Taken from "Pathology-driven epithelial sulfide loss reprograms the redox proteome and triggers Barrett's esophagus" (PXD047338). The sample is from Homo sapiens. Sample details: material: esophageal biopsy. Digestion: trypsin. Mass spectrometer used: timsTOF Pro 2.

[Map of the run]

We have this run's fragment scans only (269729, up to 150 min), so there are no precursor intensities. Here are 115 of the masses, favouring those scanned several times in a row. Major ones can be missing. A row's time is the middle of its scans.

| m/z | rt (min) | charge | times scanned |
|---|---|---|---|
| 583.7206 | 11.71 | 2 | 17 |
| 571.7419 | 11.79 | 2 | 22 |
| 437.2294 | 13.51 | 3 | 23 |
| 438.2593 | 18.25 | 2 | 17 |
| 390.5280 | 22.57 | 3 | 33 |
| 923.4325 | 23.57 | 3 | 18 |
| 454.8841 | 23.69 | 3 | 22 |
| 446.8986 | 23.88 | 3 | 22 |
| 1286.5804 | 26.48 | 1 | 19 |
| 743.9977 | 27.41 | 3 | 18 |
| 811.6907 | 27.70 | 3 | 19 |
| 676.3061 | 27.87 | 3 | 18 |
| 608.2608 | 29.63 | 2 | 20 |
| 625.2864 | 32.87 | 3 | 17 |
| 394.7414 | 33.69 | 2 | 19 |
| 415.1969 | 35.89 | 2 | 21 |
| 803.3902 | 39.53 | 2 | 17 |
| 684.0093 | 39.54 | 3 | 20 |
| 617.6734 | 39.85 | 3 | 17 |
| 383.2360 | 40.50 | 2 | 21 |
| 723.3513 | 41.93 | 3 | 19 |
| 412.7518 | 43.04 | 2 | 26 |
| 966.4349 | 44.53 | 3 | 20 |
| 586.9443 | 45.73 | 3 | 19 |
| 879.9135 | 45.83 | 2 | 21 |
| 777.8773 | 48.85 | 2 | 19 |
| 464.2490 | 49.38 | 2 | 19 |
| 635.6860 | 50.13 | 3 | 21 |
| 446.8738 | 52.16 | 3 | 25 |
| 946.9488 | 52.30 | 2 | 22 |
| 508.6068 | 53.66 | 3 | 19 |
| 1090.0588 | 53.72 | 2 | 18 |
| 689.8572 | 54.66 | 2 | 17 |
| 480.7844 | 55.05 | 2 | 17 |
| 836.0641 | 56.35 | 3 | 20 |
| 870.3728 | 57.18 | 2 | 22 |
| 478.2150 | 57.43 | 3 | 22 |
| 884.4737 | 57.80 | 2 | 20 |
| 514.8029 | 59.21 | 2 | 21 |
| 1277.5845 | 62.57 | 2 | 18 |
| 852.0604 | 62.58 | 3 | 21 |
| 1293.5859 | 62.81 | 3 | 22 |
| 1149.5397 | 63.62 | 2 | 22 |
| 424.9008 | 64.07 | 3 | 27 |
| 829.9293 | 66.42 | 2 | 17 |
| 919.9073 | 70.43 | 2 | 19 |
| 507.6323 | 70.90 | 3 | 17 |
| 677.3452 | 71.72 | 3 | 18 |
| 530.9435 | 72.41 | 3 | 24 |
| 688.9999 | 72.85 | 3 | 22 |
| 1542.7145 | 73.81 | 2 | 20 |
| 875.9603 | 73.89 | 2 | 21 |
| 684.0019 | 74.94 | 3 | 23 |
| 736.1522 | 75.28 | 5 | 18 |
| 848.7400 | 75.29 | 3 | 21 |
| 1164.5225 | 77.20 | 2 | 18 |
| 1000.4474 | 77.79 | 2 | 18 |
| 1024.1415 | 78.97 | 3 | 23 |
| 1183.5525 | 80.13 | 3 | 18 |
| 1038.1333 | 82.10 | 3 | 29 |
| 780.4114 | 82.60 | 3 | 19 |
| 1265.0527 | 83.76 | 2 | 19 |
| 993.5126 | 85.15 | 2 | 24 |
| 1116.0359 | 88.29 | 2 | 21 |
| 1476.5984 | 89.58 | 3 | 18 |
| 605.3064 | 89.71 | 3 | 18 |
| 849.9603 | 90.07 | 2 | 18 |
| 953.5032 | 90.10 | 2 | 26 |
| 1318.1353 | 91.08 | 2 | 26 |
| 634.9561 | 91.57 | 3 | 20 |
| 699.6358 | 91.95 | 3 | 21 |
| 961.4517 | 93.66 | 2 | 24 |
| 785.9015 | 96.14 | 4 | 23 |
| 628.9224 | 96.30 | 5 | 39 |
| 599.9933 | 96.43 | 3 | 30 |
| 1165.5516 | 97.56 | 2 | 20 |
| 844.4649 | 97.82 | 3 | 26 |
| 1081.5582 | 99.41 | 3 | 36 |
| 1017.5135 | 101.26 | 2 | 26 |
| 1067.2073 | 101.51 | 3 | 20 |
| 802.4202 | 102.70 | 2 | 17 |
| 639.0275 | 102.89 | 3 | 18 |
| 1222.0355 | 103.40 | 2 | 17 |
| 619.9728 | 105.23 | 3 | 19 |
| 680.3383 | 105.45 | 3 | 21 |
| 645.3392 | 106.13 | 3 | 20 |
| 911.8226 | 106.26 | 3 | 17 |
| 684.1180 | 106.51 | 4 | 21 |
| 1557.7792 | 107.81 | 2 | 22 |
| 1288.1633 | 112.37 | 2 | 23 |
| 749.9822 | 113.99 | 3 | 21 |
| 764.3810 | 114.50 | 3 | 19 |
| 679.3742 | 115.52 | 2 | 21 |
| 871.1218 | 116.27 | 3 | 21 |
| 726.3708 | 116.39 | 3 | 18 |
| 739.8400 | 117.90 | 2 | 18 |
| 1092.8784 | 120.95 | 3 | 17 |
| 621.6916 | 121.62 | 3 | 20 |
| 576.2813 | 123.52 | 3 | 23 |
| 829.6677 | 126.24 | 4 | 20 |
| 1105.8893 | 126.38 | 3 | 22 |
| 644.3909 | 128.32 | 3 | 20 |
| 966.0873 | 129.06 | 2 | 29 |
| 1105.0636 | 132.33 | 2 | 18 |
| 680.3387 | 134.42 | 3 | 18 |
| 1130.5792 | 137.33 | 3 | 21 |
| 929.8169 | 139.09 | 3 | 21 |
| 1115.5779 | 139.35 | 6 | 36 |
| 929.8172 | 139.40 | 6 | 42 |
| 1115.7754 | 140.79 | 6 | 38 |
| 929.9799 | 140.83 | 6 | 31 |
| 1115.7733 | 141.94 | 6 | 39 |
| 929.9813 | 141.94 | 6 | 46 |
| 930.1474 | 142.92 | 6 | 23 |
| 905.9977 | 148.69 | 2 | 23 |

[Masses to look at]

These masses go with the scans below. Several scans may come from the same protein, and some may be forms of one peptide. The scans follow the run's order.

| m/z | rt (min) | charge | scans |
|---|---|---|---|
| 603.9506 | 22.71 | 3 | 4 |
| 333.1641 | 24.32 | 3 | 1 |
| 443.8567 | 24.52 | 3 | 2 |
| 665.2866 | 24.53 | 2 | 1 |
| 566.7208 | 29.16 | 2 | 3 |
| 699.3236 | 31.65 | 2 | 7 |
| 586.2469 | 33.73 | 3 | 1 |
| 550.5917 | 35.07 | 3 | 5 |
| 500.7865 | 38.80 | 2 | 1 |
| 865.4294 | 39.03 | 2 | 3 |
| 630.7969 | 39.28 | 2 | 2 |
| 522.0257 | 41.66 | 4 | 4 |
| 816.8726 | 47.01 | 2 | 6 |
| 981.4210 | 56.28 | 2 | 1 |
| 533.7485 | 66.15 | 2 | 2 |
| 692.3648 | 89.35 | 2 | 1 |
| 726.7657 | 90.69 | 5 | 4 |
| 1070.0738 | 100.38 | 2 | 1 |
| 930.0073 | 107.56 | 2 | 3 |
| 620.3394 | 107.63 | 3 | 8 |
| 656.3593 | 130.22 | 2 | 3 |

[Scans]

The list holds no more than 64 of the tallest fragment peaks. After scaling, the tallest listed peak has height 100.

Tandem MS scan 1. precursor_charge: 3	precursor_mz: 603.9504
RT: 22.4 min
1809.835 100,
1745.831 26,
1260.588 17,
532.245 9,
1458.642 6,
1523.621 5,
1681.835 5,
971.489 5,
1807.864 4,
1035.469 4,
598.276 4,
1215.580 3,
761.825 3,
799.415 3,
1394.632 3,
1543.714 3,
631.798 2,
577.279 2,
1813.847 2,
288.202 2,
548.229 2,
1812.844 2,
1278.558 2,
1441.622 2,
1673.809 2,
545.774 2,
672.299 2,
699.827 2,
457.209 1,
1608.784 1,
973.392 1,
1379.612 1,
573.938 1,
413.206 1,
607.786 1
Best candidate: HM(ox)KHPQGDM(ox)IAEDIR - very likely
Fragment ions:
1809.835 100 parent,
1745.831 26 ?,
1260.588 17 y11,
532.245 9 b4-H2O,
1458.642 6 b13-CH4SO,
1523.621 5 ?,
1681.835 5 ?,
971.489 5 ?,
1807.864 4 ?,
1035.469 4 y9,
598.276 4 parent-NH3+++,
1215.580 3 ?,
761.825 3 b13++,
799.415 3 ?,
1394.632 3 ?,
1543.714 3 ?,
631.798 2 ?,
577.279 2 ?,
1813.847 2 ?,
288.202 2 y2,
548.229 2 ?,
1812.844 2 ?,
1278.558 2 b11,
1441.622 2 ?,
1673.809 2 ?,
545.774 2 ?,
672.299 2 ?,
699.827 2 ?,
457.209 1 ?,
1608.784 1 y14-CH4SO,
973.392 1 ?,
1379.612 1 y12-H2O,
573.938 1 ?,
413.206 1 ?,
607.786 1 ?

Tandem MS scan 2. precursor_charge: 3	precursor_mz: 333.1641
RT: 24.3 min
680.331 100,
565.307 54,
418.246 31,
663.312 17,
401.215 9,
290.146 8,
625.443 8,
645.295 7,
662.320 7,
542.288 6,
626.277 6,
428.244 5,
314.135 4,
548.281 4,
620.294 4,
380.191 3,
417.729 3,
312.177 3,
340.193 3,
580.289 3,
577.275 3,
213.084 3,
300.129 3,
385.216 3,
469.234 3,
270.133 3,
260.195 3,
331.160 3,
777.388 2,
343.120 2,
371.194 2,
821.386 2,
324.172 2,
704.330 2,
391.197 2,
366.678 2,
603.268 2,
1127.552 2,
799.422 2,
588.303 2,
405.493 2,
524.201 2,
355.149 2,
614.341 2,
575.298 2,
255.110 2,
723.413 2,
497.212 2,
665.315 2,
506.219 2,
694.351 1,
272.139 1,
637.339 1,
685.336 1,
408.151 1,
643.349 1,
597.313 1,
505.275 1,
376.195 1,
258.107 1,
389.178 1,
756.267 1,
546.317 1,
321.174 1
Best candidate: YGPDFKDR - near certain
Fragment ions:
680.331 100 y5,
565.307 54 y4,
418.246 31 y3,
663.312 17 y5-NH3,
401.215 9 y3-NH3,
290.146 8 y2,
625.443 8 ?,
645.295 7 ?,
662.320 7 y5-H2O,
542.288 6 ?,
626.277 6 ?,
428.244 5 ?,
314.135 4 ?,
548.281 4 y4-NH3,
620.294 4 ?,
380.191 3 y6-H2O++,
417.729 3 ?,
312.177 3 ?,
340.193 3 ?,
580.289 3 ?,
577.275 3 ?,
213.084 3 ?,
300.129 3 b3-H2O,
385.216 3 ?,
469.234 3 ?,
270.133 3 ?,
260.195 3 ?,
331.160 3 ?,
777.388 2 y6,
343.120 2 ?,
371.194 2 ?,
821.386 2 ?,
324.172 2 ?,
704.330 2 ?,
391.197 2 internal DFK,
366.678 2 ?,
603.268 2 ?,
1127.552 2 ?,
799.422 2 ?,
588.303 2 ?,
405.493 2 ?,
524.201 2 ?,
355.149 2 ?,
614.341 2 ?,
575.298 2 ?,
255.110 2 ?,
723.413 2 ?,
497.212 2 ?,
665.315 2 ?,
506.219 2 ?,
694.351 1 ?,
272.139 1 y2-H2O,
637.339 1 ?,
685.336 1 ?,
408.151 1 ?,
643.349 1 ?,
597.313 1 ?,
505.275 1 ?,
376.195 1 ?,
258.107 1 ?,
389.178 1 ?,
756.267 1 ?,
546.317 1 ?,
321.174 1 ?

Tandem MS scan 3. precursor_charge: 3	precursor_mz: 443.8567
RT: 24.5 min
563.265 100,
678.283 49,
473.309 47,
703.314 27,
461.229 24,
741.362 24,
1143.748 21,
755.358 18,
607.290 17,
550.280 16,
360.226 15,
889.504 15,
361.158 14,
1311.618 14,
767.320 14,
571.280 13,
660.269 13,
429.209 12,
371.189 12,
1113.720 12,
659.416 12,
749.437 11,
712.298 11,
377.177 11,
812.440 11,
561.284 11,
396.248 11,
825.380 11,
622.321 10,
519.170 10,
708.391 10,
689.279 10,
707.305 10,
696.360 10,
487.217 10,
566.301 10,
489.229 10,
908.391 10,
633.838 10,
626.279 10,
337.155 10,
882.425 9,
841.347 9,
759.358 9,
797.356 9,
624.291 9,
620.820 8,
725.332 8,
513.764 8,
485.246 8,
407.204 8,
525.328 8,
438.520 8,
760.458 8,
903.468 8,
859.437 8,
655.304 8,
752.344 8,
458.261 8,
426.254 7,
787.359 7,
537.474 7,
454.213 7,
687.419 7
Best candidate: GRM(ox)QYDWSDR - very likely
Fragment ions:
563.265 100 y4,
678.283 49 y5,
473.309 47 ?,
703.314 27 b6-CH4SO,
461.229 24 a4,
741.362 24 ?,
1143.748 21 ?,
755.358 18 ?,
607.290 17 ?,
550.280 16 ?,
360.226 15 ?,
889.504 15 ?,
361.158 14 ?,
1311.618 14 ?,
767.320 14 b6,
571.280 13 ?,
660.269 13 y5-H2O,
429.209 12 ?,
371.189 12 ?,
1113.720 12 ?,
659.416 12 ?,
749.437 11 ?,
712.298 11 ?,
377.177 11 y3,
812.440 11 ?,
561.284 11 ?,
396.248 11 ?,
825.380 11 ?,
622.321 10 ?,
519.170 10 ?,
708.391 10 ?,
689.279 10 ?,
707.305 10 ?,
696.360 10 ?,
487.217 10 ?,
566.301 10 ?,
489.229 10 b4,
908.391 10 ?,
633.838 10 ?,
626.279 10 ?,
337.155 10 ?,
882.425 9 ?,
841.347 9 y6,
759.358 9 ?,
797.356 9 ?,
624.291 9 ?,
620.820 8 ?,
725.332 8 ?,
513.764 8 ?,
485.246 8 ?,
407.204 8 ?,
525.328 8 ?,
438.520 8 ?,
760.458 8 ?,
903.468 8 ?,
859.437 8 ?,
655.304 8 ?,
752.344 8 ?,
458.261 8 ?,
426.254 7 ?,
787.359 7 ?,
537.474 7 ?,
454.213 7 ?,
687.419 7 ?

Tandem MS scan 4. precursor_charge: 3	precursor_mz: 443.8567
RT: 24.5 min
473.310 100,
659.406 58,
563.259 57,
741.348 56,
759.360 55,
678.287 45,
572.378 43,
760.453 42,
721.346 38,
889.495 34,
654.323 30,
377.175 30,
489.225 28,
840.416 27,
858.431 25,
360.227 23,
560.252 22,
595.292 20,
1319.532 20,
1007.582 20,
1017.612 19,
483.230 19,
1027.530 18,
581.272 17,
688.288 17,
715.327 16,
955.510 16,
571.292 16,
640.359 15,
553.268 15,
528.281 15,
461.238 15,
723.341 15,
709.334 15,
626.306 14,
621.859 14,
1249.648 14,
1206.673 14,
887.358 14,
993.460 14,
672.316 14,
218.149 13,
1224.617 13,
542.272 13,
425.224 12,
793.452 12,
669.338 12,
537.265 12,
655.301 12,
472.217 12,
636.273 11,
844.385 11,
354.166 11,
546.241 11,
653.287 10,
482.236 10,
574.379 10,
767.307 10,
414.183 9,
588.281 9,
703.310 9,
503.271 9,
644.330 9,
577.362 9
The same precursor as scan 3 and at about the same time. The peaks in common include that scan's b4, b6, y3, y4 and y5.
Best candidate: GRM(ox)QYDWSDR - very likely
Fragment ions:
473.310 100 ?,
659.406 58 ?,
563.259 57 y4,
741.348 56 ?,
759.360 55 ?,
678.287 45 y5,
572.378 43 ?,
760.453 42 ?,
721.346 38 ?,
889.495 34 ?,
654.323 30 ?,
377.175 30 y3,
489.225 28 b4,
840.416 27 ?,
858.431 25 ?,
360.227 23 ?,
560.252 22 ?,
595.292 20 ?,
1319.532 20 ?,
1007.582 20 ?,
1017.612 19 ?,
483.230 19 ?,
1027.530 18 ?,
581.272 17 ?,
688.288 17 ?,
715.327 16 ?,
955.510 16 ?,
571.292 16 ?,
640.359 15 ?,
553.268 15 ?,
528.281 15 ?,
461.238 15 ?,
723.341 15 ?,
709.334 15 ?,
626.306 14 ?,
621.859 14 ?,
1249.648 14 ?,
1206.673 14 ?,
887.358 14 ?,
993.460 14 ?,
672.316 14 ?,
218.149 13 ?,
1224.617 13 ?,
542.272 13 ?,
425.224 12 b4-CH4SO,
793.452 12 ?,
669.338 12 ?,
537.265 12 ?,
655.301 12 ?,
472.217 12 ?,
636.273 11 ?,
844.385 11 ?,
354.166 11 ?,
546.241 11 ?,
653.287 10 ?,
482.236 10 ?,
574.379 10 ?,
767.307 10 b6,
414.183 9 ?,
588.281 9 ?,
703.310 9 ?,
503.271 9 ?,
644.330 9 ?,
577.362 9 ?

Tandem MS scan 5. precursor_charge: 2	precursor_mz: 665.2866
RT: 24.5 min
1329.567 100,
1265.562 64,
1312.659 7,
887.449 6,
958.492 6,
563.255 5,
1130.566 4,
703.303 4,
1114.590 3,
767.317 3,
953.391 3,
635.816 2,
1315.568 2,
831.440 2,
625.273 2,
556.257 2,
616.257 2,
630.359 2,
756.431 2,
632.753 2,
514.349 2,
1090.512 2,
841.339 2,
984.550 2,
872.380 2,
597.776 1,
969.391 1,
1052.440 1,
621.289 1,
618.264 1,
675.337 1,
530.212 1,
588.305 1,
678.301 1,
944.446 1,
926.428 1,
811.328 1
The same neutral mass as scan 3, at another charge and at about the same time. Recurring here: scan 3's b6, y4 and y6.
Best candidate: GRM(ox)QYDWSDR - very likely
Fragment ions:
1329.567 100 parent,
1265.562 64 ?,
1312.659 7 ?,
887.449 6 ?,
958.492 6 ?,
563.255 5 y4,
1130.566 4 ?,
703.303 4 ?,
1114.590 3 ?,
767.317 3 b6,
953.391 3 b7,
635.816 2 ?,
1315.568 2 ?,
831.440 2 ?,
625.273 2 ?,
556.257 2 ?,
616.257 2 ?,
630.359 2 ?,
756.431 2 ?,
632.753 2 ?,
514.349 2 ?,
1090.512 2 ?,
841.339 2 y6,
984.550 2 ?,
872.380 2 ?,
597.776 1 ?,
969.391 1 y7,
1052.440 1 y8-CH4SO,
621.289 1 ?,
618.264 1 ?,
675.337 1 ?,
530.212 1 ?,
588.305 1 ?,
678.301 1 ?,
944.446 1 ?,
926.428 1 ?,
811.328 1 ?

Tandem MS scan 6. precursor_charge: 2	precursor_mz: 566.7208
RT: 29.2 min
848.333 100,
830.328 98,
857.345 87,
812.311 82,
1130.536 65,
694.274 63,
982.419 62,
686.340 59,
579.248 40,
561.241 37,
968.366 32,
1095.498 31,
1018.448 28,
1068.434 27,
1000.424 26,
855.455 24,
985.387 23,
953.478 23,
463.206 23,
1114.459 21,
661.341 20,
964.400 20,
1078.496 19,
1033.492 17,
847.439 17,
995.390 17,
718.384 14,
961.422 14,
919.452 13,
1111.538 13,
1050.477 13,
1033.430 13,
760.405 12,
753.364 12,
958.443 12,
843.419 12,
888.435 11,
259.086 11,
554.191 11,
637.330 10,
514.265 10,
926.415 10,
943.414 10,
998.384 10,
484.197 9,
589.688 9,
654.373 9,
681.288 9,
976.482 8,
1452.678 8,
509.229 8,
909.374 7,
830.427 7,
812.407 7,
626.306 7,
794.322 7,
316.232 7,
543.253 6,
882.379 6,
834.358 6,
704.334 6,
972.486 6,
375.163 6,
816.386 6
Best candidate: M(ox)QYDW(ox)SDR - likely
Fragment ions:
848.333 100 ?,
830.328 98 ?,
857.345 87 y6,
812.311 82 ?,
1130.536 65 ?,
694.274 63 y5,
982.419 62 ?,
686.340 59 ?,
579.248 40 y4,
561.241 37 y4-H2O,
968.366 32 y7-NH3,
1095.498 31 ?,
1018.448 28 ?,
1068.434 27 ?,
1000.424 26 ?,
855.455 24 ?,
985.387 23 y7,
953.478 23 ?,
463.206 23 ?,
1114.459 21 ?,
661.341 20 ?,
964.400 20 ?,
1078.496 19 ?,
1033.492 17 ?,
847.439 17 ?,
995.390 17 ?,
718.384 14 ?,
961.422 14 ?,
919.452 13 ?,
1111.538 13 ?,
1050.477 13 ?,
1033.430 13 ?,
760.405 12 ?,
753.364 12 ?,
958.443 12 ?,
843.419 12 ?,
888.435 11 ?,
259.086 11 ?,
554.191 11 b4,
637.330 10 ?,
514.265 10 ?,
926.415 10 ?,
943.414 10 ?,
998.384 10 ?,
484.197 9 y7-H2O++,
589.688 9 ?,
654.373 9 ?,
681.288 9 ?,
976.482 8 ?,
1452.678 8 ?,
509.229 8 ?,
909.374 7 ?,
830.427 7 ?,
812.407 7 ?,
626.306 7 ?,
794.322 7 ?,
316.232 7 ?,
543.253 6 ?,
882.379 6 ?,
834.358 6 ?,
704.334 6 ?,
972.486 6 ?,
375.163 6 b3-CH4SO,
816.386 6 ?

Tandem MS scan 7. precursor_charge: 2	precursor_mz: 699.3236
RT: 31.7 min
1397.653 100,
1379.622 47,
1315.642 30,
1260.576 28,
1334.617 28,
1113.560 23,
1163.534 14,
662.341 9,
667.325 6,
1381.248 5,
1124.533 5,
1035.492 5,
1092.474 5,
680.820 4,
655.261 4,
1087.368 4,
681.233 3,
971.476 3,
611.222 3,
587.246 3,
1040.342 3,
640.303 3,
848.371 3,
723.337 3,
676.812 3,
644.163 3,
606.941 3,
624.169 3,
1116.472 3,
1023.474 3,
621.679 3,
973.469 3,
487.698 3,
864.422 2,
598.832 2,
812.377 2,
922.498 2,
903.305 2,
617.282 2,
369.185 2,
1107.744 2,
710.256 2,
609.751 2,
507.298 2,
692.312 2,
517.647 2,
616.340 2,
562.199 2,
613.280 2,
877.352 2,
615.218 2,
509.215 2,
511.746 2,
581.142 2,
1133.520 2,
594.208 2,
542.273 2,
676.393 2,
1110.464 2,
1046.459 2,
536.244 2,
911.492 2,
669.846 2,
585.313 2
Best candidate: HPQGDM(ox)IAEDIR - very likely
Fragment ions:
1397.653 100 parent,
1379.622 47 ?,
1315.642 30 ?,
1260.576 28 y11,
1334.617 28 ?,
1113.560 23 ?,
1163.534 14 y10,
662.341 9 ?,
667.325 6 parent-CH4SO++,
1381.248 5 ?,
1124.533 5 ?,
1035.492 5 y9,
1092.474 5 ?,
680.820 4 ?,
655.261 4 ?,
1087.368 4 ?,
681.233 3 ?,
971.476 3 y9-CH4SO,
611.222 3 ?,
587.246 3 ?,
1040.342 3 ?,
640.303 3 ?,
848.371 3 b8-H2O,
723.337 3 ?,
676.812 3 ?,
644.163 3 ?,
606.941 3 ?,
624.169 3 ?,
1116.472 3 ?,
1023.474 3 ?,
621.679 3 ?,
973.469 3 ?,
487.698 3 ?,
864.422 2 ?,
598.832 2 ?,
812.377 2 ?,
922.498 2 ?,
903.305 2 ?,
617.282 2 ?,
369.185 2 ?,
1107.744 2 ?,
710.256 2 ?,
609.751 2 ?,
507.298 2 ?,
692.312 2 ?,
517.647 2 ?,
616.340 2 ?,
562.199 2 ?,
613.280 2 ?,
877.352 2 ?,
615.218 2 ?,
509.215 2 ?,
511.746 2 ?,
581.142 2 ?,
1133.520 2 ?,
594.208 2 ?,
542.273 2 ?,
676.393 2 ?,
1110.464 2 b10,
1046.459 2 b10-CH4SO,
536.244 2 ?,
911.492 2 ?,
669.846 2 ?,
585.313 2 ?

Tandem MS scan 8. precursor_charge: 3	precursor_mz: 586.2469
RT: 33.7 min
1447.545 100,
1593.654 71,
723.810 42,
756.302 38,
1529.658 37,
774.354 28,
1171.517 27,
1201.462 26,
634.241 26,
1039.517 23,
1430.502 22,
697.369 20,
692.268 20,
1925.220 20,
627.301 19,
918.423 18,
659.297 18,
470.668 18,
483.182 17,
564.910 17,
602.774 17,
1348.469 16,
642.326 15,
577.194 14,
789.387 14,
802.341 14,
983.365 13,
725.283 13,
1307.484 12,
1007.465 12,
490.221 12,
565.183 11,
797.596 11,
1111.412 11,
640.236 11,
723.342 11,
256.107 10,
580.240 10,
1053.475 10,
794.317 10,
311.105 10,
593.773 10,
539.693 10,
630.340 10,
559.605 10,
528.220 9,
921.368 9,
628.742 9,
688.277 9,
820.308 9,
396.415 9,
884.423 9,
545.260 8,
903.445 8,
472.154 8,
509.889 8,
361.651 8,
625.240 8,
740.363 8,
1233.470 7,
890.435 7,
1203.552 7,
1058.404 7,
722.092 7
Best candidate: YM(ox)EDYHQFHEDVK - near certain
Fragment ions:
1447.545 100 b11-CH4SO,
1593.654 71 y12,
723.810 42 y11++,
756.302 38 ?,
1529.658 37 y12-CH4SO,
774.354 28 ?,
1171.517 27 ?,
1201.462 26 ?,
634.241 26 b9++,
1039.517 23 ?,
1430.502 22 ?,
697.369 20 ?,
692.268 20 ?,
1925.220 20 ?,
627.301 19 y5,
918.423 18 ?,
659.297 18 y10++,
470.668 18 ?,
483.182 17 b7-H2O++,
564.910 17 parent-CH4SO+++,
602.774 17 ?,
1348.469 16 ?,
642.326 15 ?,
577.194 14 ?,
789.387 14 ?,
802.341 14 ?,
983.365 13 b7,
725.283 13 ?,
1307.484 12 ?,
1007.465 12 ?,
490.221 12 ?,
565.183 11 ?,
797.596 11 ?,
1111.412 11 ?,
640.236 11 ?,
723.342 11 ?,
256.107 10 ?,
580.240 10 parent-H2O+++,
1053.475 10 ?,
794.317 10 ?,
311.105 10 b2,
593.773 10 ?,
539.693 10 ?,
630.340 10 ?,
559.605 10 ?,
528.220 9 ?,
921.368 9 ?,
628.742 9 ?,
688.277 9 ?,
820.308 9 ?,
396.415 9 ?,
884.423 9 y7-H2O,
545.260 8 ?,
903.445 8 ?,
472.154 8 ?,
509.889 8 ?,
361.651 8 ?,
625.240 8 b9-H2O++,
740.363 8 ?,
1233.470 7 ?,
890.435 7 ?,
1203.552 7 ?,
1058.404 7 ?,
722.092 7 ?

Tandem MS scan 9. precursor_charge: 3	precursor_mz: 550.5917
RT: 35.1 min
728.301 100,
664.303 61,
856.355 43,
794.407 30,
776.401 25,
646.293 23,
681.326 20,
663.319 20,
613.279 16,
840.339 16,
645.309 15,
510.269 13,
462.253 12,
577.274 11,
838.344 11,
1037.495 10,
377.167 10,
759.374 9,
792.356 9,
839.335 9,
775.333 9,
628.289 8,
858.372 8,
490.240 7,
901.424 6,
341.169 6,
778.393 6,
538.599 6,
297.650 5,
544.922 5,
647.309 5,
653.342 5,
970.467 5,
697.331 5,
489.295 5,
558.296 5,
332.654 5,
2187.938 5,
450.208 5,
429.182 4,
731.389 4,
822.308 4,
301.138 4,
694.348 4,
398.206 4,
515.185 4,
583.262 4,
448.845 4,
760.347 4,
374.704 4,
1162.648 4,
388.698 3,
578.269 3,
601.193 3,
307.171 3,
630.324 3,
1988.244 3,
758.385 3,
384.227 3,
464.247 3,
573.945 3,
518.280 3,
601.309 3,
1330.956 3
Best candidate: QQHLSSLQDYM(ox)QR - near certain
Fragment ions:
728.301 100 y5,
664.303 61 b6-NH3,
856.355 43 y6,
794.407 30 b7,
776.401 25 b7-H2O,
646.293 23 ?,
681.326 20 b6,
663.319 20 b6-H2O,
613.279 16 y4,
840.339 16 ?,
645.309 15 ?,
510.269 13 ?,
462.253 12 ?,
577.274 11 b5-NH3,
838.344 11 y6-H2O,
1037.495 10 b9,
377.167 10 ?,
759.374 9 ?,
792.356 9 y6-CH4SO,
839.335 9 y6-NH3,
775.333 9 ?,
628.289 8 ?,
858.372 8 ?,
490.240 7 b4-NH3,
901.424 6 ?,
341.169 6 b6++,
778.393 6 ?,
538.599 6 ?,
297.650 5 b5++,
544.922 5 parent-NH3+++,
647.309 5 ?,
653.342 5 ?,
970.467 5 ?,
697.331 5 y11++,
489.295 5 ?,
558.296 5 ?,
332.654 5 b6-NH3++,
2187.938 5 ?,
450.208 5 y3,
429.182 4 ?,
731.389 4 ?,
822.308 4 ?,
301.138 4 ?,
694.348 4 ?,
398.206 4 ?,
515.185 4 ?,
583.262 4 ?,
448.845 4 ?,
760.347 4 ?,
374.704 4 ?,
1162.648 4 ?,
388.698 3 b7-H2O++,
578.269 3 ?,
601.193 3 ?,
307.171 3 ?,
630.324 3 ?,
1988.244 3 ?,
758.385 3 ?,
384.227 3 ?,
464.247 3 ?,
573.945 3 ?,
518.280 3 ?,
601.309 3 ?,
1330.956 3 ?

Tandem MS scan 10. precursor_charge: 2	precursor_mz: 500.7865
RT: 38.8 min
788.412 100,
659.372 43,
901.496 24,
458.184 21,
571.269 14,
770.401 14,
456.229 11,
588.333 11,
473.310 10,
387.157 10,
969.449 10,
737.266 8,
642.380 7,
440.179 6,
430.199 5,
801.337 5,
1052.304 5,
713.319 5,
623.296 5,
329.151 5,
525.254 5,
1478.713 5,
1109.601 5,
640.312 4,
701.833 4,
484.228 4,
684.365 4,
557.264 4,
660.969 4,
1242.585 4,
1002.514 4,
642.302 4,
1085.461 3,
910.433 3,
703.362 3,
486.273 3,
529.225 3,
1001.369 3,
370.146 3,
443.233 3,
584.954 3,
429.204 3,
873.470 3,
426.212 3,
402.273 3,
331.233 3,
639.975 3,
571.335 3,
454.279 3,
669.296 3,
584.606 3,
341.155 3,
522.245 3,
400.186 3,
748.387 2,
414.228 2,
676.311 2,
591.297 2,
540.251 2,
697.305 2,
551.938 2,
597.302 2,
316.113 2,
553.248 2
Best candidate: VLEADAAIAK - near certain
Fragment ions:
788.412 100 y8,
659.372 43 y7,
901.496 24 y9,
458.184 21 ?,
571.269 14 ?,
770.401 14 y8-H2O,
456.229 11 ?,
588.333 11 y6,
473.310 10 y5,
387.157 10 ?,
969.449 10 ?,
737.266 8 ?,
642.380 7 ?,
440.179 6 ?,
430.199 5 ?,
801.337 5 ?,
1052.304 5 ?,
713.319 5 ?,
623.296 5 ?,
329.151 5 ?,
525.254 5 ?,
1478.713 5 ?,
1109.601 5 ?,
640.312 4 ?,
701.833 4 ?,
484.228 4 ?,
684.365 4 ?,
557.264 4 ?,
660.969 4 ?,
1242.585 4 ?,
1002.514 4 ?,
642.302 4 ?,
1085.461 3 ?,
910.433 3 ?,
703.362 3 ?,
486.273 3 ?,
529.225 3 ?,
1001.369 3 ?,
370.146 3 ?,
443.233 3 ?,
584.954 3 ?,
429.204 3 ?,
873.470 3 ?,
426.212 3 ?,
402.273 3 y4,
331.233 3 y3,
639.975 3 ?,
571.335 3 ?,
454.279 3 ?,
669.296 3 ?,
584.606 3 ?,
341.155 3 ?,
522.245 3 ?,
400.186 3 ?,
748.387 2 ?,
414.228 2 ?,
676.311 2 ?,
591.297 2 ?,
540.251 2 ?,
697.305 2 ?,
551.938 2 ?,
597.302 2 ?,
316.113 2 internal EAD,
553.248 2 ?

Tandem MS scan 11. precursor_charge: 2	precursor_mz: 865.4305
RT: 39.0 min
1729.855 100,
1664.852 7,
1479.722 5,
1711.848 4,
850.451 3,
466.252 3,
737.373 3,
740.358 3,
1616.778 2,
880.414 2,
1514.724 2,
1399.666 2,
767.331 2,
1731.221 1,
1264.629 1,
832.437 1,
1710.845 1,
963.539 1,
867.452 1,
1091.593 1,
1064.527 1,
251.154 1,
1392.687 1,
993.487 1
Best candidate: LHSEGDQLLAAEHPGR - near certain
Fragment ions:
1729.855 100 parent,
1664.852 7 ?,
1479.722 5 y14,
1711.848 4 ?,
850.451 3 y8,
466.252 3 y4,
737.373 3 y7,
740.358 3 y14++,
1616.778 2 y15,
880.414 2 b8,
1514.724 2 ?,
1399.666 2 ?,
767.331 2 b7,
1731.221 1 ?,
1264.629 1 b12,
832.437 1 y8-H2O,
1710.845 1 ?,
963.539 1 y9,
867.452 1 ?,
1091.593 1 y10,
1064.527 1 b10,
251.154 1 b2,
1392.687 1 y13,
993.487 1 b9

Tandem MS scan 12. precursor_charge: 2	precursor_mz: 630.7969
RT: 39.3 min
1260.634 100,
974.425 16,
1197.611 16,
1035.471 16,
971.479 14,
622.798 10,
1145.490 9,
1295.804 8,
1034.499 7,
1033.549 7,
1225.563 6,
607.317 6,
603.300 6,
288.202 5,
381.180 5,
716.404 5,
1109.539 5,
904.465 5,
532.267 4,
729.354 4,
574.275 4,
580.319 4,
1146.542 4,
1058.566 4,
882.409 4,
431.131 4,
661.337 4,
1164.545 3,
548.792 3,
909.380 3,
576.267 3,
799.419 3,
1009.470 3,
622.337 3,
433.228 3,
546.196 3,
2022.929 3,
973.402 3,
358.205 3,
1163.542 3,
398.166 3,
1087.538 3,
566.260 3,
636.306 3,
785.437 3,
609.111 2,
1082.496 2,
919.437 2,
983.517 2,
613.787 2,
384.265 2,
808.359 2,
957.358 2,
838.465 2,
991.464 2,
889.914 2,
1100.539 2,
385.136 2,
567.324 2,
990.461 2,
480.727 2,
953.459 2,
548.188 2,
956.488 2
Compared with scan 7, the neutral mass is about 137.05 Da lighter. Recurring here: that scan's y9 and y10. Moved by the same mass: scan 7's b10 to 973.402 (b9 here).
Best candidate: PQGDM(ox)IAEDIR - very likely
Fragment ions:
1260.634 100 ?,
974.425 16 ?,
1197.611 16 ?,
1035.471 16 y9,
971.479 14 y9-CH4SO,
622.798 10 ?,
1145.490 9 ?,
1295.804 8 ?,
1034.499 7 ?,
1033.549 7 ?,
1225.563 6 ?,
607.317 6 ?,
603.300 6 y5,
288.202 5 y2,
381.180 5 ?,
716.404 5 y6,
1109.539 5 ?,
904.465 5 ?,
532.267 4 y4,
729.354 4 ?,
574.275 4 ?,
580.319 4 ?,
1146.542 4 ?,
1058.566 4 ?,
882.409 4 ?,
431.131 4 ?,
661.337 4 ?,
1164.545 3 y10 M+1,
548.792 3 ?,
909.380 3 ?,
576.267 3 ?,
799.419 3 ?,
1009.470 3 ?,
622.337 3 ?,
433.228 3 ?,
546.196 3 ?,
2022.929 3 ?,
973.402 3 b9,
358.205 3 ?,
1163.542 3 y10,
398.166 3 b4,
1087.538 3 ?,
566.260 3 ?,
636.306 3 ?,
785.437 3 ?,
609.111 2 ?,
1082.496 2 ?,
919.437 2 ?,
983.517 2 ?,
613.787 2 ?,
384.265 2 ?,
808.359 2 ?,
957.358 2 ?,
838.465 2 ?,
991.464 2 ?,
889.914 2 ?,
1100.539 2 ?,
385.136 2 ?,
567.324 2 ?,
990.461 2 ?,
480.727 2 y8-H2O++,
953.459 2 ?,
548.188 2 ?,
956.488 2 ?

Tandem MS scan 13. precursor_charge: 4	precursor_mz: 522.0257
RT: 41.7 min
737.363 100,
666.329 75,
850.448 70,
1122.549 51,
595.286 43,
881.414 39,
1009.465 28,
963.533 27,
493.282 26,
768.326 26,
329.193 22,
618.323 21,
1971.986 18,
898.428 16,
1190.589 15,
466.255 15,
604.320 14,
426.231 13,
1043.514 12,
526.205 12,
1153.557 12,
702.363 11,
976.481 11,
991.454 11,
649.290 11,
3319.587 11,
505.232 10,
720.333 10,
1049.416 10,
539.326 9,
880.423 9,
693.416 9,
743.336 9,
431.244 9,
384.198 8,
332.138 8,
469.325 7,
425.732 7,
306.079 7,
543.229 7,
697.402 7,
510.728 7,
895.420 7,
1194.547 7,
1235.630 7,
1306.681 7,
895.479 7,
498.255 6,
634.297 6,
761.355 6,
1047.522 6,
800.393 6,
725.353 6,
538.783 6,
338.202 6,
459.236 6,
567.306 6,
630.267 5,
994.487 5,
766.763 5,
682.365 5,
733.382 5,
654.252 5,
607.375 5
Against scan 11, this peptide measures about 355.23 Da heavier. The peaks in common include that scan's y4, y7, y8 and y9. Moved by the same mass: that scan's b7 to 1122.549 (b10 here), b8 to 1235.630 (b11 here), y15 to 1971.986 (y18 here).
Best candidate: INKLHSEGDQLLAAEHPGR - near certain
Fragment ions:
737.363 100 y7,
666.329 75 y6,
850.448 70 y8,
1122.549 51 b10,
595.286 43 y5,
881.414 39 ?,
1009.465 28 ?,
963.533 27 y9,
493.282 26 ?,
768.326 26 ?,
329.193 22 y3,
618.323 21 b11++,
1971.986 18 y18,
898.428 16 ?,
1190.589 15 ?,
466.255 15 y4,
604.320 14 ?,
426.231 13 ?,
1043.514 12 ?,
526.205 12 ?,
1153.557 12 ?,
702.363 11 ?,
976.481 11 b9-H2O,
991.454 11 ?,
649.290 11 ?,
3319.587 11 ?,
505.232 10 ?,
720.333 10 y7-NH3,
1049.416 10 ?,
539.326 9 ?,
880.423 9 ?,
693.416 9 b6,
743.336 9 ?,
431.244 9 ?,
384.198 8 ?,
332.138 8 ?,
469.325 7 ?,
425.732 7 y8++,
306.079 7 ?,
543.229 7 ?,
697.402 7 ?,
510.728 7 ?,
895.420 7 ?,
1194.547 7 ?,
1235.630 7 b11,
1306.681 7 ?,
895.479 7 ?,
498.255 6 ?,
634.297 6 ?,
761.355 6 ?,
1047.522 6 ?,
800.393 6 y15-NH3++,
725.353 6 ?,
538.783 6 ?,
338.202 6 b6-H2O++,
459.236 6 ?,
567.306 6 ?,
630.267 5 ?,
994.487 5 b9,
766.763 5 ?,
682.365 5 ?,
733.382 5 ?,
654.252 5 ?,
607.375 5 ?

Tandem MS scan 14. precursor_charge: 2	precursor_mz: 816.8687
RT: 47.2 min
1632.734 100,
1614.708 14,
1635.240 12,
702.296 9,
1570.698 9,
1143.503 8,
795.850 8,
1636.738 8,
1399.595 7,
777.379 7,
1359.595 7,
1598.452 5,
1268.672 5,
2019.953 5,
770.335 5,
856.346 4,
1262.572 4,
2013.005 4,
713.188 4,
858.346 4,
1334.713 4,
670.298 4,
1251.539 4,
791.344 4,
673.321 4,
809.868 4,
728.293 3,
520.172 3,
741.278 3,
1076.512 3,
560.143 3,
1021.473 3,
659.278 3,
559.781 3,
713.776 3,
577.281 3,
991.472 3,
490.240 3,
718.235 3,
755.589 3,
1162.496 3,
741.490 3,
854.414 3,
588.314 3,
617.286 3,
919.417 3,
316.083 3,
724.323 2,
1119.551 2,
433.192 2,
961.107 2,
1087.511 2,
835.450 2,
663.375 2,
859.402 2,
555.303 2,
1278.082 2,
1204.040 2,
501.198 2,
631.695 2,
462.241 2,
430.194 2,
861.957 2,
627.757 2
Against scan 9, this peptide measures about 17.03 Da lighter. Shared peaks include scan 9's y5 and y6. Moved by the same mass: that scan's b7 to 777.379.
Best candidate: (pyro)-QQHLSSLQDYM(ox)QR - very likely
Fragment ions:
1632.734 100 parent,
1614.708 14 ?,
1635.240 12 ?,
702.296 9 ?,
1570.698 9 ?,
1143.503 8 y9,
795.850 8 ?,
1636.738 8 ?,
1399.595 7 ?,
777.379 7 b7,
1359.595 7 ?,
1598.452 5 ?,
1268.672 5 ?,
2019.953 5 ?,
770.335 5 ?,
856.346 4 y6,
1262.572 4 ?,
2013.005 4 ?,
713.188 4 ?,
858.346 4 ?,
1334.713 4 ?,
670.298 4 ?,
1251.539 4 ?,
791.344 4 ?,
673.321 4 ?,
809.868 4 ?,
728.293 3 y5,
520.172 3 ?,
741.278 3 ?,
1076.512 3 ?,
560.143 3 ?,
1021.473 3 ?,
659.278 3 ?,
559.781 3 ?,
713.776 3 ?,
577.281 3 b5,
991.472 3 ?,
490.240 3 b4,
718.235 3 ?,
755.589 3 ?,
1162.496 3 ?,
741.490 3 ?,
854.414 3 ?,
588.314 3 ?,
617.286 3 ?,
919.417 3 ?,
316.083 3 ?,
724.323 2 ?,
1119.551 2 ?,
433.192 2 y3-NH3,
961.107 2 ?,
1087.511 2 ?,
835.450 2 ?,
663.375 2 ?,
859.402 2 ?,
555.303 2 ?,
1278.082 2 ?,
1204.040 2 ?,
501.198 2 ?,
631.695 2 ?,
462.241 2 a4,
430.194 2 ?,
861.957 2 ?,
627.757 2 ?

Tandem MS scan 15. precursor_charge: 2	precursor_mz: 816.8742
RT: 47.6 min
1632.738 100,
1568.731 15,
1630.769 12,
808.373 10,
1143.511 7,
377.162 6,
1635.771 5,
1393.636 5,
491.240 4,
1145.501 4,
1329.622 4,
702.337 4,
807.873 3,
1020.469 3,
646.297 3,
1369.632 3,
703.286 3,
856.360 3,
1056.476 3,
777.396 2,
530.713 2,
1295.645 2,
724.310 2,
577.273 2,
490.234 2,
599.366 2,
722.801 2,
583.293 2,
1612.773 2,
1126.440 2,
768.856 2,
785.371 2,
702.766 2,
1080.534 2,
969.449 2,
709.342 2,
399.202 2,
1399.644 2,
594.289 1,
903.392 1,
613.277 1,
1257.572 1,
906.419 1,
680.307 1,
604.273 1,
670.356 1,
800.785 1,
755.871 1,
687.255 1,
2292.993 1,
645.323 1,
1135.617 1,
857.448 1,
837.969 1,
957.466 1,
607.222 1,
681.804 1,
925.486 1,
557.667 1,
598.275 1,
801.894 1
The same precursor as scan 14 and at about the same time. Recurring here: that scan's b4, b5, b7, y6 and y9.
Best candidate: (pyro)-QQHLSSLQDYM(ox)QR - near certain
Fragment ions:
1632.738 100 parent,
1568.731 15 ?,
1630.769 12 ?,
808.373 10 parent-NH3++,
1143.511 7 y9,
377.162 6 b3,
1635.771 5 ?,
1393.636 5 y11,
491.240 4 ?,
1145.501 4 ?,
1329.622 4 ?,
702.337 4 ?,
807.873 3 parent-H2O++,
1020.469 3 b9,
646.297 3 b6-H2O,
1369.632 3 ?,
703.286 3 ?,
856.360 3 y6,
1056.476 3 y8,
777.396 2 b7,
530.713 2 ?,
1295.645 2 ?,
724.310 2 ?,
577.273 2 b5,
490.234 2 b4,
599.366 2 ?,
722.801 2 ?,
583.293 2 ?,
1612.773 2 ?,
1126.440 2 ?,
768.856 2 ?,
785.371 2 ?,
702.766 2 ?,
1080.534 2 ?,
969.449 2 y7,
709.342 2 ?,
399.202 2 ?,
1399.644 2 ?,
594.289 1 ?,
903.392 1 ?,
613.277 1 y4,
1257.572 1 ?,
906.419 1 ?,
680.307 1 ?,
604.273 1 ?,
670.356 1 ?,
800.785 1 ?,
755.871 1 ?,
687.255 1 ?,
2292.993 1 ?,
645.323 1 ?,
1135.617 1 ?,
857.448 1 ?,
837.969 1 ?,
957.466 1 ?,
607.222 1 ?,
681.804 1 ?,
925.486 1 ?,
557.667 1 ?,
598.275 1 ?,
801.894 1 ?

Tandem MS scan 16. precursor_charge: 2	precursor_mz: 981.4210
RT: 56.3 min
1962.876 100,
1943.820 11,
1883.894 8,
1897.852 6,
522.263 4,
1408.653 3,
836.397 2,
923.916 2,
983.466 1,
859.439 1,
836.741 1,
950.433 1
Best candidate: M(ox)QYDWSDRNLDYPSR - toss-up
Fragment ions:
1962.876 100 ?,
1943.820 11 ?,
1883.894 8 ?,
1897.852 6 ?,
522.263 4 y4,
1408.653 3 y11,
836.397 2 ?,
923.916 2 ?,
983.466 1 ?,
859.439 1 ?,
836.741 1 ?,
950.433 1 ?

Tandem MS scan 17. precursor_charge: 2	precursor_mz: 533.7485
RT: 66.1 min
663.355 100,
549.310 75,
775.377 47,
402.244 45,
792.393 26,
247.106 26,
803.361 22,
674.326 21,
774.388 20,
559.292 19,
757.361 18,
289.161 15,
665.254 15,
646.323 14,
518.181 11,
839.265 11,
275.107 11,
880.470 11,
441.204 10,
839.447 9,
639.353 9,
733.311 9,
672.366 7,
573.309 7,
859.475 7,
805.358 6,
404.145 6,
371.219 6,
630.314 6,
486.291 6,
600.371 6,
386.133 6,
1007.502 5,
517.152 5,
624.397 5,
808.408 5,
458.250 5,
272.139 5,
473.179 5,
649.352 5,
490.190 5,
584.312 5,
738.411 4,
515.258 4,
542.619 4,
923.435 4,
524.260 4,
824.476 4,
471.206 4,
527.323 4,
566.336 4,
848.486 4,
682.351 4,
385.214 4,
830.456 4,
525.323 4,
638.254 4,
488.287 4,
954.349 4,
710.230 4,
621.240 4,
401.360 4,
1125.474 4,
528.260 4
Best candidate: (pyro)-QYENFINR - near certain
Fragment ions:
663.355 100 y5,
549.310 75 y4,
775.377 47 y6-NH3,
402.244 45 y3,
792.393 26 y6,
247.106 26 a2,
803.361 22 ?,
674.326 21 ?,
774.388 20 y6-H2O,
559.292 19 ?,
757.361 18 ?,
289.161 15 y2,
665.254 15 b5,
646.323 14 y5-NH3,
518.181 11 b4,
839.265 11 ?,
275.107 11 b2,
880.470 11 ?,
441.204 10 ?,
839.447 9 ?,
639.353 9 ?,
733.311 9 ?,
672.366 7 ?,
573.309 7 ?,
859.475 7 ?,
805.358 6 ?,
404.145 6 b3,
371.219 6 ?,
630.314 6 ?,
486.291 6 ?,
600.371 6 ?,
386.133 6 b3-H2O,
1007.502 5 ?,
517.152 5 ?,
624.397 5 ?,
808.408 5 ?,
458.250 5 ?,
272.139 5 y2-NH3,
473.179 5 ?,
649.352 5 ?,
490.190 5 a4,
584.312 5 ?,
738.411 4 ?,
515.258 4 ?,
542.619 4 ?,
923.435 4 ?,
524.260 4 ?,
824.476 4 ?,
471.206 4 ?,
527.323 4 ?,
566.336 4 ?,
848.486 4 ?,
682.351 4 ?,
385.214 4 y3-NH3,
830.456 4 ?,
525.323 4 ?,
638.254 4 ?,
488.287 4 ?,
954.349 4 ?,
710.230 4 ?,
621.240 4 ?,
401.360 4 ?,
1125.474 4 ?,
528.260 4 ?

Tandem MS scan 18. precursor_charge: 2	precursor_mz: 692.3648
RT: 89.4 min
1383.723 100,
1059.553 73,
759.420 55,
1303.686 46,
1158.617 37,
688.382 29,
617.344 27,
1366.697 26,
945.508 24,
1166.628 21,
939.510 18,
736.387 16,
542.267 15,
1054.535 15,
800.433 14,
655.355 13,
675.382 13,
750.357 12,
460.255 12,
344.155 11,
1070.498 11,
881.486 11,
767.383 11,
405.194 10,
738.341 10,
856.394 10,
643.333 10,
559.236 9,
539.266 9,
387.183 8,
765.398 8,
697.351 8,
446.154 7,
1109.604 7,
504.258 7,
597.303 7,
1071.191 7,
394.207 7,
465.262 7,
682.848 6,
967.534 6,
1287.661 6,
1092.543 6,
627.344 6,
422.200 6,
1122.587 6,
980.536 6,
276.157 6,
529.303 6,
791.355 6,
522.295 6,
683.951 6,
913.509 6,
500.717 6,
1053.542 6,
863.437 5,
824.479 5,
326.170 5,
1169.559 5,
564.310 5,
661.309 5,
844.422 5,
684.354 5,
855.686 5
Best candidate: PQVNWAALVEEK - near certain
Fragment ions:
1383.723 100 parent,
1059.553 73 y9,
759.420 55 y7,
1303.686 46 ?,
1158.617 37 y10,
688.382 29 y6,
617.344 27 y5,
1366.697 26 ?,
945.508 24 y8,
1166.628 21 ?,
939.510 18 ?,
736.387 16 ?,
542.267 15 ?,
1054.535 15 ?,
800.433 14 ?,
655.355 13 ?,
675.382 13 ?,
750.357 12 b7-NH3,
460.255 12 ?,
344.155 11 ?,
1070.498 11 ?,
881.486 11 ?,
767.383 11 b7,
405.194 10 y3,
738.341 10 ?,
856.394 10 ?,
643.333 10 ?,
559.236 9 ?,
539.266 9 ?,
387.183 8 y3-H2O,
765.398 8 ?,
697.351 8 ?,
446.154 7 ?,
1109.604 7 ?,
504.258 7 y4,
597.303 7 ?,
1071.191 7 ?,
394.207 7 ?,
465.262 7 ?,
682.848 6 ?,
967.534 6 ?,
1287.661 6 ?,
1092.543 6 ?,
627.344 6 ?,
422.200 6 b4-NH3,
1122.587 6 ?,
980.536 6 ?,
276.157 6 y2,
529.303 6 ?,
791.355 6 ?,
522.295 6 ?,
683.951 6 ?,
913.509 6 ?,
500.717 6 ?,
1053.542 6 ?,
863.437 5 b8-NH3,
824.479 5 ?,
326.170 5 ?,
1169.559 5 ?,
564.310 5 ?,
661.309 5 ?,
844.422 5 ?,
684.354 5 ?,
855.686 5 ?

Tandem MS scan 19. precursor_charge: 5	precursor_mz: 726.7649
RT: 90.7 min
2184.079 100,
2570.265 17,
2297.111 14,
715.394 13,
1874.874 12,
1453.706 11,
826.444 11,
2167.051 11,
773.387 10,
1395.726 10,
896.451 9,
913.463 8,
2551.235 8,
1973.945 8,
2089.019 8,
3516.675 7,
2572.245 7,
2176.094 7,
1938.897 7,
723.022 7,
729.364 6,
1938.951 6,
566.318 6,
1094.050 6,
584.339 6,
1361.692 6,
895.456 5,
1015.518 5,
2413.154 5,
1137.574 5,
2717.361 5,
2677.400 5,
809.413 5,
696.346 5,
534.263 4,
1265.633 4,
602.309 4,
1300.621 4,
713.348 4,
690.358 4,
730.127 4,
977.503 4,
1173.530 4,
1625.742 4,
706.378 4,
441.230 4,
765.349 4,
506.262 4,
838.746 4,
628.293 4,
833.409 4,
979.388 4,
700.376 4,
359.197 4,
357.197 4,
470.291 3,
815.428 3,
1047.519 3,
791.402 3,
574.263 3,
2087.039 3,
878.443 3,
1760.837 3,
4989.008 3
Best candidate: LDKLNNQSFGTDLPLVDHQVEEHNIFHNEVK - very likely
Fragment ions:
2184.079 100 y18,
2570.265 17 y22,
2297.111 14 ?,
715.394 13 ?,
1874.874 12 y15,
1453.706 11 ?,
826.444 11 b7,
2167.051 11 y18-NH3,
773.387 10 y6,
1395.726 10 ?,
896.451 9 b8-NH3,
913.463 8 b8,
2551.235 8 ?,
1973.945 8 y16,
2089.019 8 ?,
3516.675 7 y30,
2572.245 7 ?,
2176.094 7 ?,
1938.897 7 ?,
723.022 7 ?,
729.364 6 ?,
1938.951 6 ?,
566.318 6 ?,
1094.050 6 ?,
584.339 6 b5,
1361.692 6 ?,
895.456 5 b8-H2O,
1015.518 5 ?,
2413.154 5 ?,
1137.574 5 y9,
2717.361 5 y23,
2677.400 5 ?,
809.413 5 b7-NH3,
696.346 5 y17+++,
534.263 4 ?,
1265.633 4 ?,
602.309 4 ?,
1300.621 4 ?,
713.348 4 ?,
690.358 4 internal PLVDHQ,
730.127 4 ?,
977.503 4 ?,
1173.530 4 ?,
1625.742 4 ?,
706.378 4 ?,
441.230 4 ?,
765.349 4 ?,
506.262 4 ?,
838.746 4 ?,
628.293 4 ?,
833.409 4 ?,
979.388 4 ?,
700.376 4 ?,
359.197 4 ?,
357.197 4 ?,
470.291 3 b4,
815.428 3 ?,
1047.519 3 ?,
791.402 3 ?,
574.263 3 ?,
2087.039 3 y17,
878.443 3 ?,
1760.837 3 ?,
4989.008 3 ?

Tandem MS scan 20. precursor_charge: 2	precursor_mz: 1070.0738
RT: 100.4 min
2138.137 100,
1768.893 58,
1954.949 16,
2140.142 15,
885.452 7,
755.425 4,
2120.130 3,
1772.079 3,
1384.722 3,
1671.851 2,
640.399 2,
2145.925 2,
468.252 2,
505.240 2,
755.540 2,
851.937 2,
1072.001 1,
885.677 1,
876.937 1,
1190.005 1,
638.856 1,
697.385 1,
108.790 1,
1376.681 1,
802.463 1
Best candidate: LAVKEVDPQVN(deam)WAALVEEK - long shot or LAVKEVDPQVNWAALVEEK isolated at M+1 - long shot or LAVKEVDPQ(deam)VNWAALVEEK - long shot
Either deamidation, or the instrument picked a heavier isotope.
Fragment ions for the leading candidate:
2138.137 100 ?,
1768.893 58 ?,
1954.949 16 ?,
2140.142 15 ?,
885.452 7 ?,
755.425 4 b7,
2120.130 3 ?,
1772.079 3 ?,
1384.722 3 y12,
1671.851 2 ?,
640.399 2 b6,
2145.925 2 ?,
468.252 2 ?,
505.240 2 ?,
755.540 2 ?,
851.937 2 ?,
1072.001 1 ?,
885.677 1 ?,
876.937 1 ?,
1190.005 1 ?,
638.856 1 ?,
697.385 1 ?,
108.790 1 ?,
1376.681 1 ?,
802.463 1 ?

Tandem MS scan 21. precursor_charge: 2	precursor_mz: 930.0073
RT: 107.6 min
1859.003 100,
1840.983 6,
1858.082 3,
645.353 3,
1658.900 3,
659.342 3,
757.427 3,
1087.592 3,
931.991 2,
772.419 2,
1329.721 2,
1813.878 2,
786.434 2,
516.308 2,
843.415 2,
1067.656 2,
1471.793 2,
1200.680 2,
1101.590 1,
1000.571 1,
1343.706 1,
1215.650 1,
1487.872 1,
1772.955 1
Best candidate: SISNKELSELIEQLQK - near certain
Fragment ions:
1859.003 100 parent,
1840.983 6 ?,
1858.082 3 ?,
645.353 3 y5,
1658.900 3 y14,
659.342 3 b6,
757.427 3 ?,
1087.592 3 y9,
931.991 2 ?,
772.419 2 b7,
1329.721 2 y11,
1813.878 2 ?,
786.434 2 y13++,
516.308 2 y4,
843.415 2 ?,
1067.656 2 ?,
1471.793 2 b13,
1200.680 2 y10,
1101.590 1 b10,
1000.571 1 y8,
1343.706 1 b12,
1215.650 1 ?,
1487.872 1 ?,
1772.955 1 ?

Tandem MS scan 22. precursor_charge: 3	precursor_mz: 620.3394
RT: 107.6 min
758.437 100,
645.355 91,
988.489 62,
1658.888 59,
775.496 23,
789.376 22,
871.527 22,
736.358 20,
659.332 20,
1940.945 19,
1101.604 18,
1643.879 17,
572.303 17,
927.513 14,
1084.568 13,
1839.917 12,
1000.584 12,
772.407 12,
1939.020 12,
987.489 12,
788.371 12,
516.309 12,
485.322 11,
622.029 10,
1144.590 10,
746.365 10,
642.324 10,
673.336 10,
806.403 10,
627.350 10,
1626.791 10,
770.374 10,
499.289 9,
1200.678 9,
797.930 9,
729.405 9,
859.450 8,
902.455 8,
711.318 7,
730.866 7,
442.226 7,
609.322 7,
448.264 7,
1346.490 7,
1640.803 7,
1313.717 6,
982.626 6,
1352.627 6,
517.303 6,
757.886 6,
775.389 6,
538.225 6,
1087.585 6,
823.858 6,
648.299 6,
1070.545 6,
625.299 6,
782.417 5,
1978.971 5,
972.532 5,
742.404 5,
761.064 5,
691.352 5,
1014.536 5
Same neutral mass as scan 21, in a different charge state and at about the same time. The peaks in common include that scan's b6, b7, y4, y5, y9, y10 and y14.
Best candidate: SISNKELSELIEQLQK - near certain
Fragment ions:
758.437 100 y6,
645.355 91 y5,
988.489 62 b9,
1658.888 59 y14,
775.496 23 ?,
789.376 22 ?,
871.527 22 y7,
736.358 20 ?,
659.332 20 b6,
1940.945 19 ?,
1101.604 18 ?,
1643.879 17 ?,
572.303 17 ?,
927.513 14 ?,
1084.568 13 ?,
1839.917 12 ?,
1000.584 12 ?,
772.407 12 b7,
1939.020 12 ?,
987.489 12 ?,
788.371 12 ?,
516.309 12 y4,
485.322 11 ?,
622.029 10 ?,
1144.590 10 ?,
746.365 10 ?,
642.324 10 ?,
673.336 10 ?,
806.403 10 ?,
627.350 10 y5-H2O,
1626.791 10 ?,
770.374 10 ?,
499.289 9 y4-NH3,
1200.678 9 y10,
797.930 9 ?,
729.405 9 y12++,
859.450 8 b8,
902.455 8 ?,
711.318 7 ?,
730.866 7 ?,
442.226 7 ?,
609.322 7 ?,
448.264 7 ?,
1346.490 7 ?,
1640.803 7 ?,
1313.717 6 ?,
982.626 6 ?,
1352.627 6 ?,
517.303 6 ?,
757.886 6 ?,
775.389 6 ?,
538.225 6 ?,
1087.585 6 y9,
823.858 6 ?,
648.299 6 ?,
1070.545 6 ?,
625.299 6 ?,
782.417 5 ?,
1978.971 5 ?,
972.532 5 ?,
742.404 5 ?,
761.064 5 ?,
691.352 5 ?,
1014.536 5 ?

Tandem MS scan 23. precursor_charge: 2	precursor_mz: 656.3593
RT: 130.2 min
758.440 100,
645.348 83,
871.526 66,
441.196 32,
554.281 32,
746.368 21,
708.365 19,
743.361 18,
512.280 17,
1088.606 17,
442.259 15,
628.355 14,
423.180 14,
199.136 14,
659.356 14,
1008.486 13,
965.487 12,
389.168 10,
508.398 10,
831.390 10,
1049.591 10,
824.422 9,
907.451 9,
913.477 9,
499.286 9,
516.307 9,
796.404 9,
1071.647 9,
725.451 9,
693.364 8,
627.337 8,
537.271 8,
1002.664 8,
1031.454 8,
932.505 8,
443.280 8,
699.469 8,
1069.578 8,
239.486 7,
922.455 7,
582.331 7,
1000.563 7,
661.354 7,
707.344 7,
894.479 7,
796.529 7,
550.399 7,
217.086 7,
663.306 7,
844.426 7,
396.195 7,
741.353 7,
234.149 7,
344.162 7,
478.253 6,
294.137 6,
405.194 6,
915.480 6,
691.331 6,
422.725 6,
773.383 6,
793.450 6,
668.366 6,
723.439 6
Relative to scan 22, the neutral mass is about 547.29 Da lighter. The peaks in common include scan 22's y4, y5, y6 and y7. Moved by the same mass: scan 22's b9 to 441.196 (b4 here).
Best candidate: ELS(-h2o)ELIEQLQK - likely or E(-h2o)LSELIEQLQK - long shot
Too few site-determining ions to place the modification firmly.
Fragment ions for the leading candidate:
758.440 100 y6,
645.348 83 y5,
871.526 66 y7,
441.196 32 b4,
554.281 32 b5,
746.368 21 ?,
708.365 19 ?,
743.361 18 ?,
512.280 17 ?,
1088.606 17 ?,
442.259 15 ?,
628.355 14 ?,
423.180 14 b4-H2O,
199.136 14 ?,
659.356 14 ?,
1008.486 13 ?,
965.487 12 ?,
389.168 10 ?,
508.398 10 ?,
831.390 10 ?,
1049.591 10 ?,
824.422 9 ?,
907.451 9 b8-NH3,
913.477 9 ?,
499.286 9 y4-NH3,
516.307 9 y4,
796.404 9 b7,
1071.647 9 ?,
725.451 9 ?,
693.364 8 ?,
627.337 8 y5-H2O,
537.271 8 ?,
1002.664 8 ?,
1031.454 8 ?,
932.505 8 ?,
443.280 8 ?,
699.469 8 ?,
1069.578 8 y9,
239.486 7 ?,
922.455 7 ?,
582.331 7 ?,
1000.563 7 y8,
661.354 7 ?,
707.344 7 ?,
894.479 7 ?,
796.529 7 ?,
550.399 7 ?,
217.086 7 ?,
663.306 7 ?,
844.426 7 ?,
396.195 7 ?,
741.353 7 ?,
234.149 7 ?,
344.162 7 ?,
478.253 6 ?,
294.137 6 ?,
405.194 6 ?,
915.480 6 ?,
691.331 6 ?,
422.725 6 ?,
773.383 6 ?,
793.450 6 ?,
668.366 6 ?,
723.439 6 ?

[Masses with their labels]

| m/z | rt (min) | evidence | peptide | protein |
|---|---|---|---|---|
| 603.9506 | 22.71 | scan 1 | HM(ox)KHPQGDM(ox)IAEDIR | PPL |
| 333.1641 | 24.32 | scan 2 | YGPDFKDR | PPL |
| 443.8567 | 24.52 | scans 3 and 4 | GRM(ox)QYDWSDR | PPL |
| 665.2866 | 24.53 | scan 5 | GRM(ox)QYDWSDR | PPL |
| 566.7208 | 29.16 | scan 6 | M(ox)QYDW(ox)SDR (uncertain) | PPL, if the peptide is right |
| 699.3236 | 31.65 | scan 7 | HPQGDM(ox)IAEDIR | PPL |
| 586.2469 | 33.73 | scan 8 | YM(ox)EDYHQFHEDVK | PPL |
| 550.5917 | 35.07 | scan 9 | QQHLSSLQDYM(ox)QR | PPL |
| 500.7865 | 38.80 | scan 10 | VLEADAAIAK | PPL |
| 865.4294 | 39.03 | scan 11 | LHSEGDQLLAAEHPGR | PPL |
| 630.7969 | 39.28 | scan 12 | PQGDM(ox)IAEDIR | PPL |
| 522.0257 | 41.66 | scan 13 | INKLHSEGDQLLAAEHPGR | PPL |
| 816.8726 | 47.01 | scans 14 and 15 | (pyro)-QQHLSSLQDYM(ox)QR | PPL |
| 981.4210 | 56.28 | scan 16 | M(ox)QYDWSDRNLDYPSR (uncertain) | PPL, if the peptide is right |
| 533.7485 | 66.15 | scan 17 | (pyro)-QYENFINR | PPL |
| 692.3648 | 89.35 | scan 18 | PQVNWAALVEEK | PPL |
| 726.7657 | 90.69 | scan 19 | LDKLNNQSFGTDLPLVDHQVEEHNIFHNEVK | PPL |
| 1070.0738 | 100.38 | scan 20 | LAVKEVDPQVN(deam)WAALVEEK (only a guess) | PPL, if the peptide is right |
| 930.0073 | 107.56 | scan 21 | SISNKELSELIEQLQK | PPL |
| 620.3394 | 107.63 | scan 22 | SISNKELSELIEQLQK | PPL |
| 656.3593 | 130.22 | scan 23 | ELS(-h2o)ELIEQLQK (site uncertain) | PPL |

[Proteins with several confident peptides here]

- Scans 1, 2, 3, 4, 5, 7, 8, 9, 10, 11, 12, 13, 14, 15, 17, 18, 19, 21, 22 and 23: 15 peptides of Periplakin (PPL, O60437). These scans cover residues 21-36, 84-108, 134-176, 209-221, 235-244, 254-261, 270-288, 318-330 and 347-354 of its 1756 residues. Scans 6, 16 and 20 may belong here too.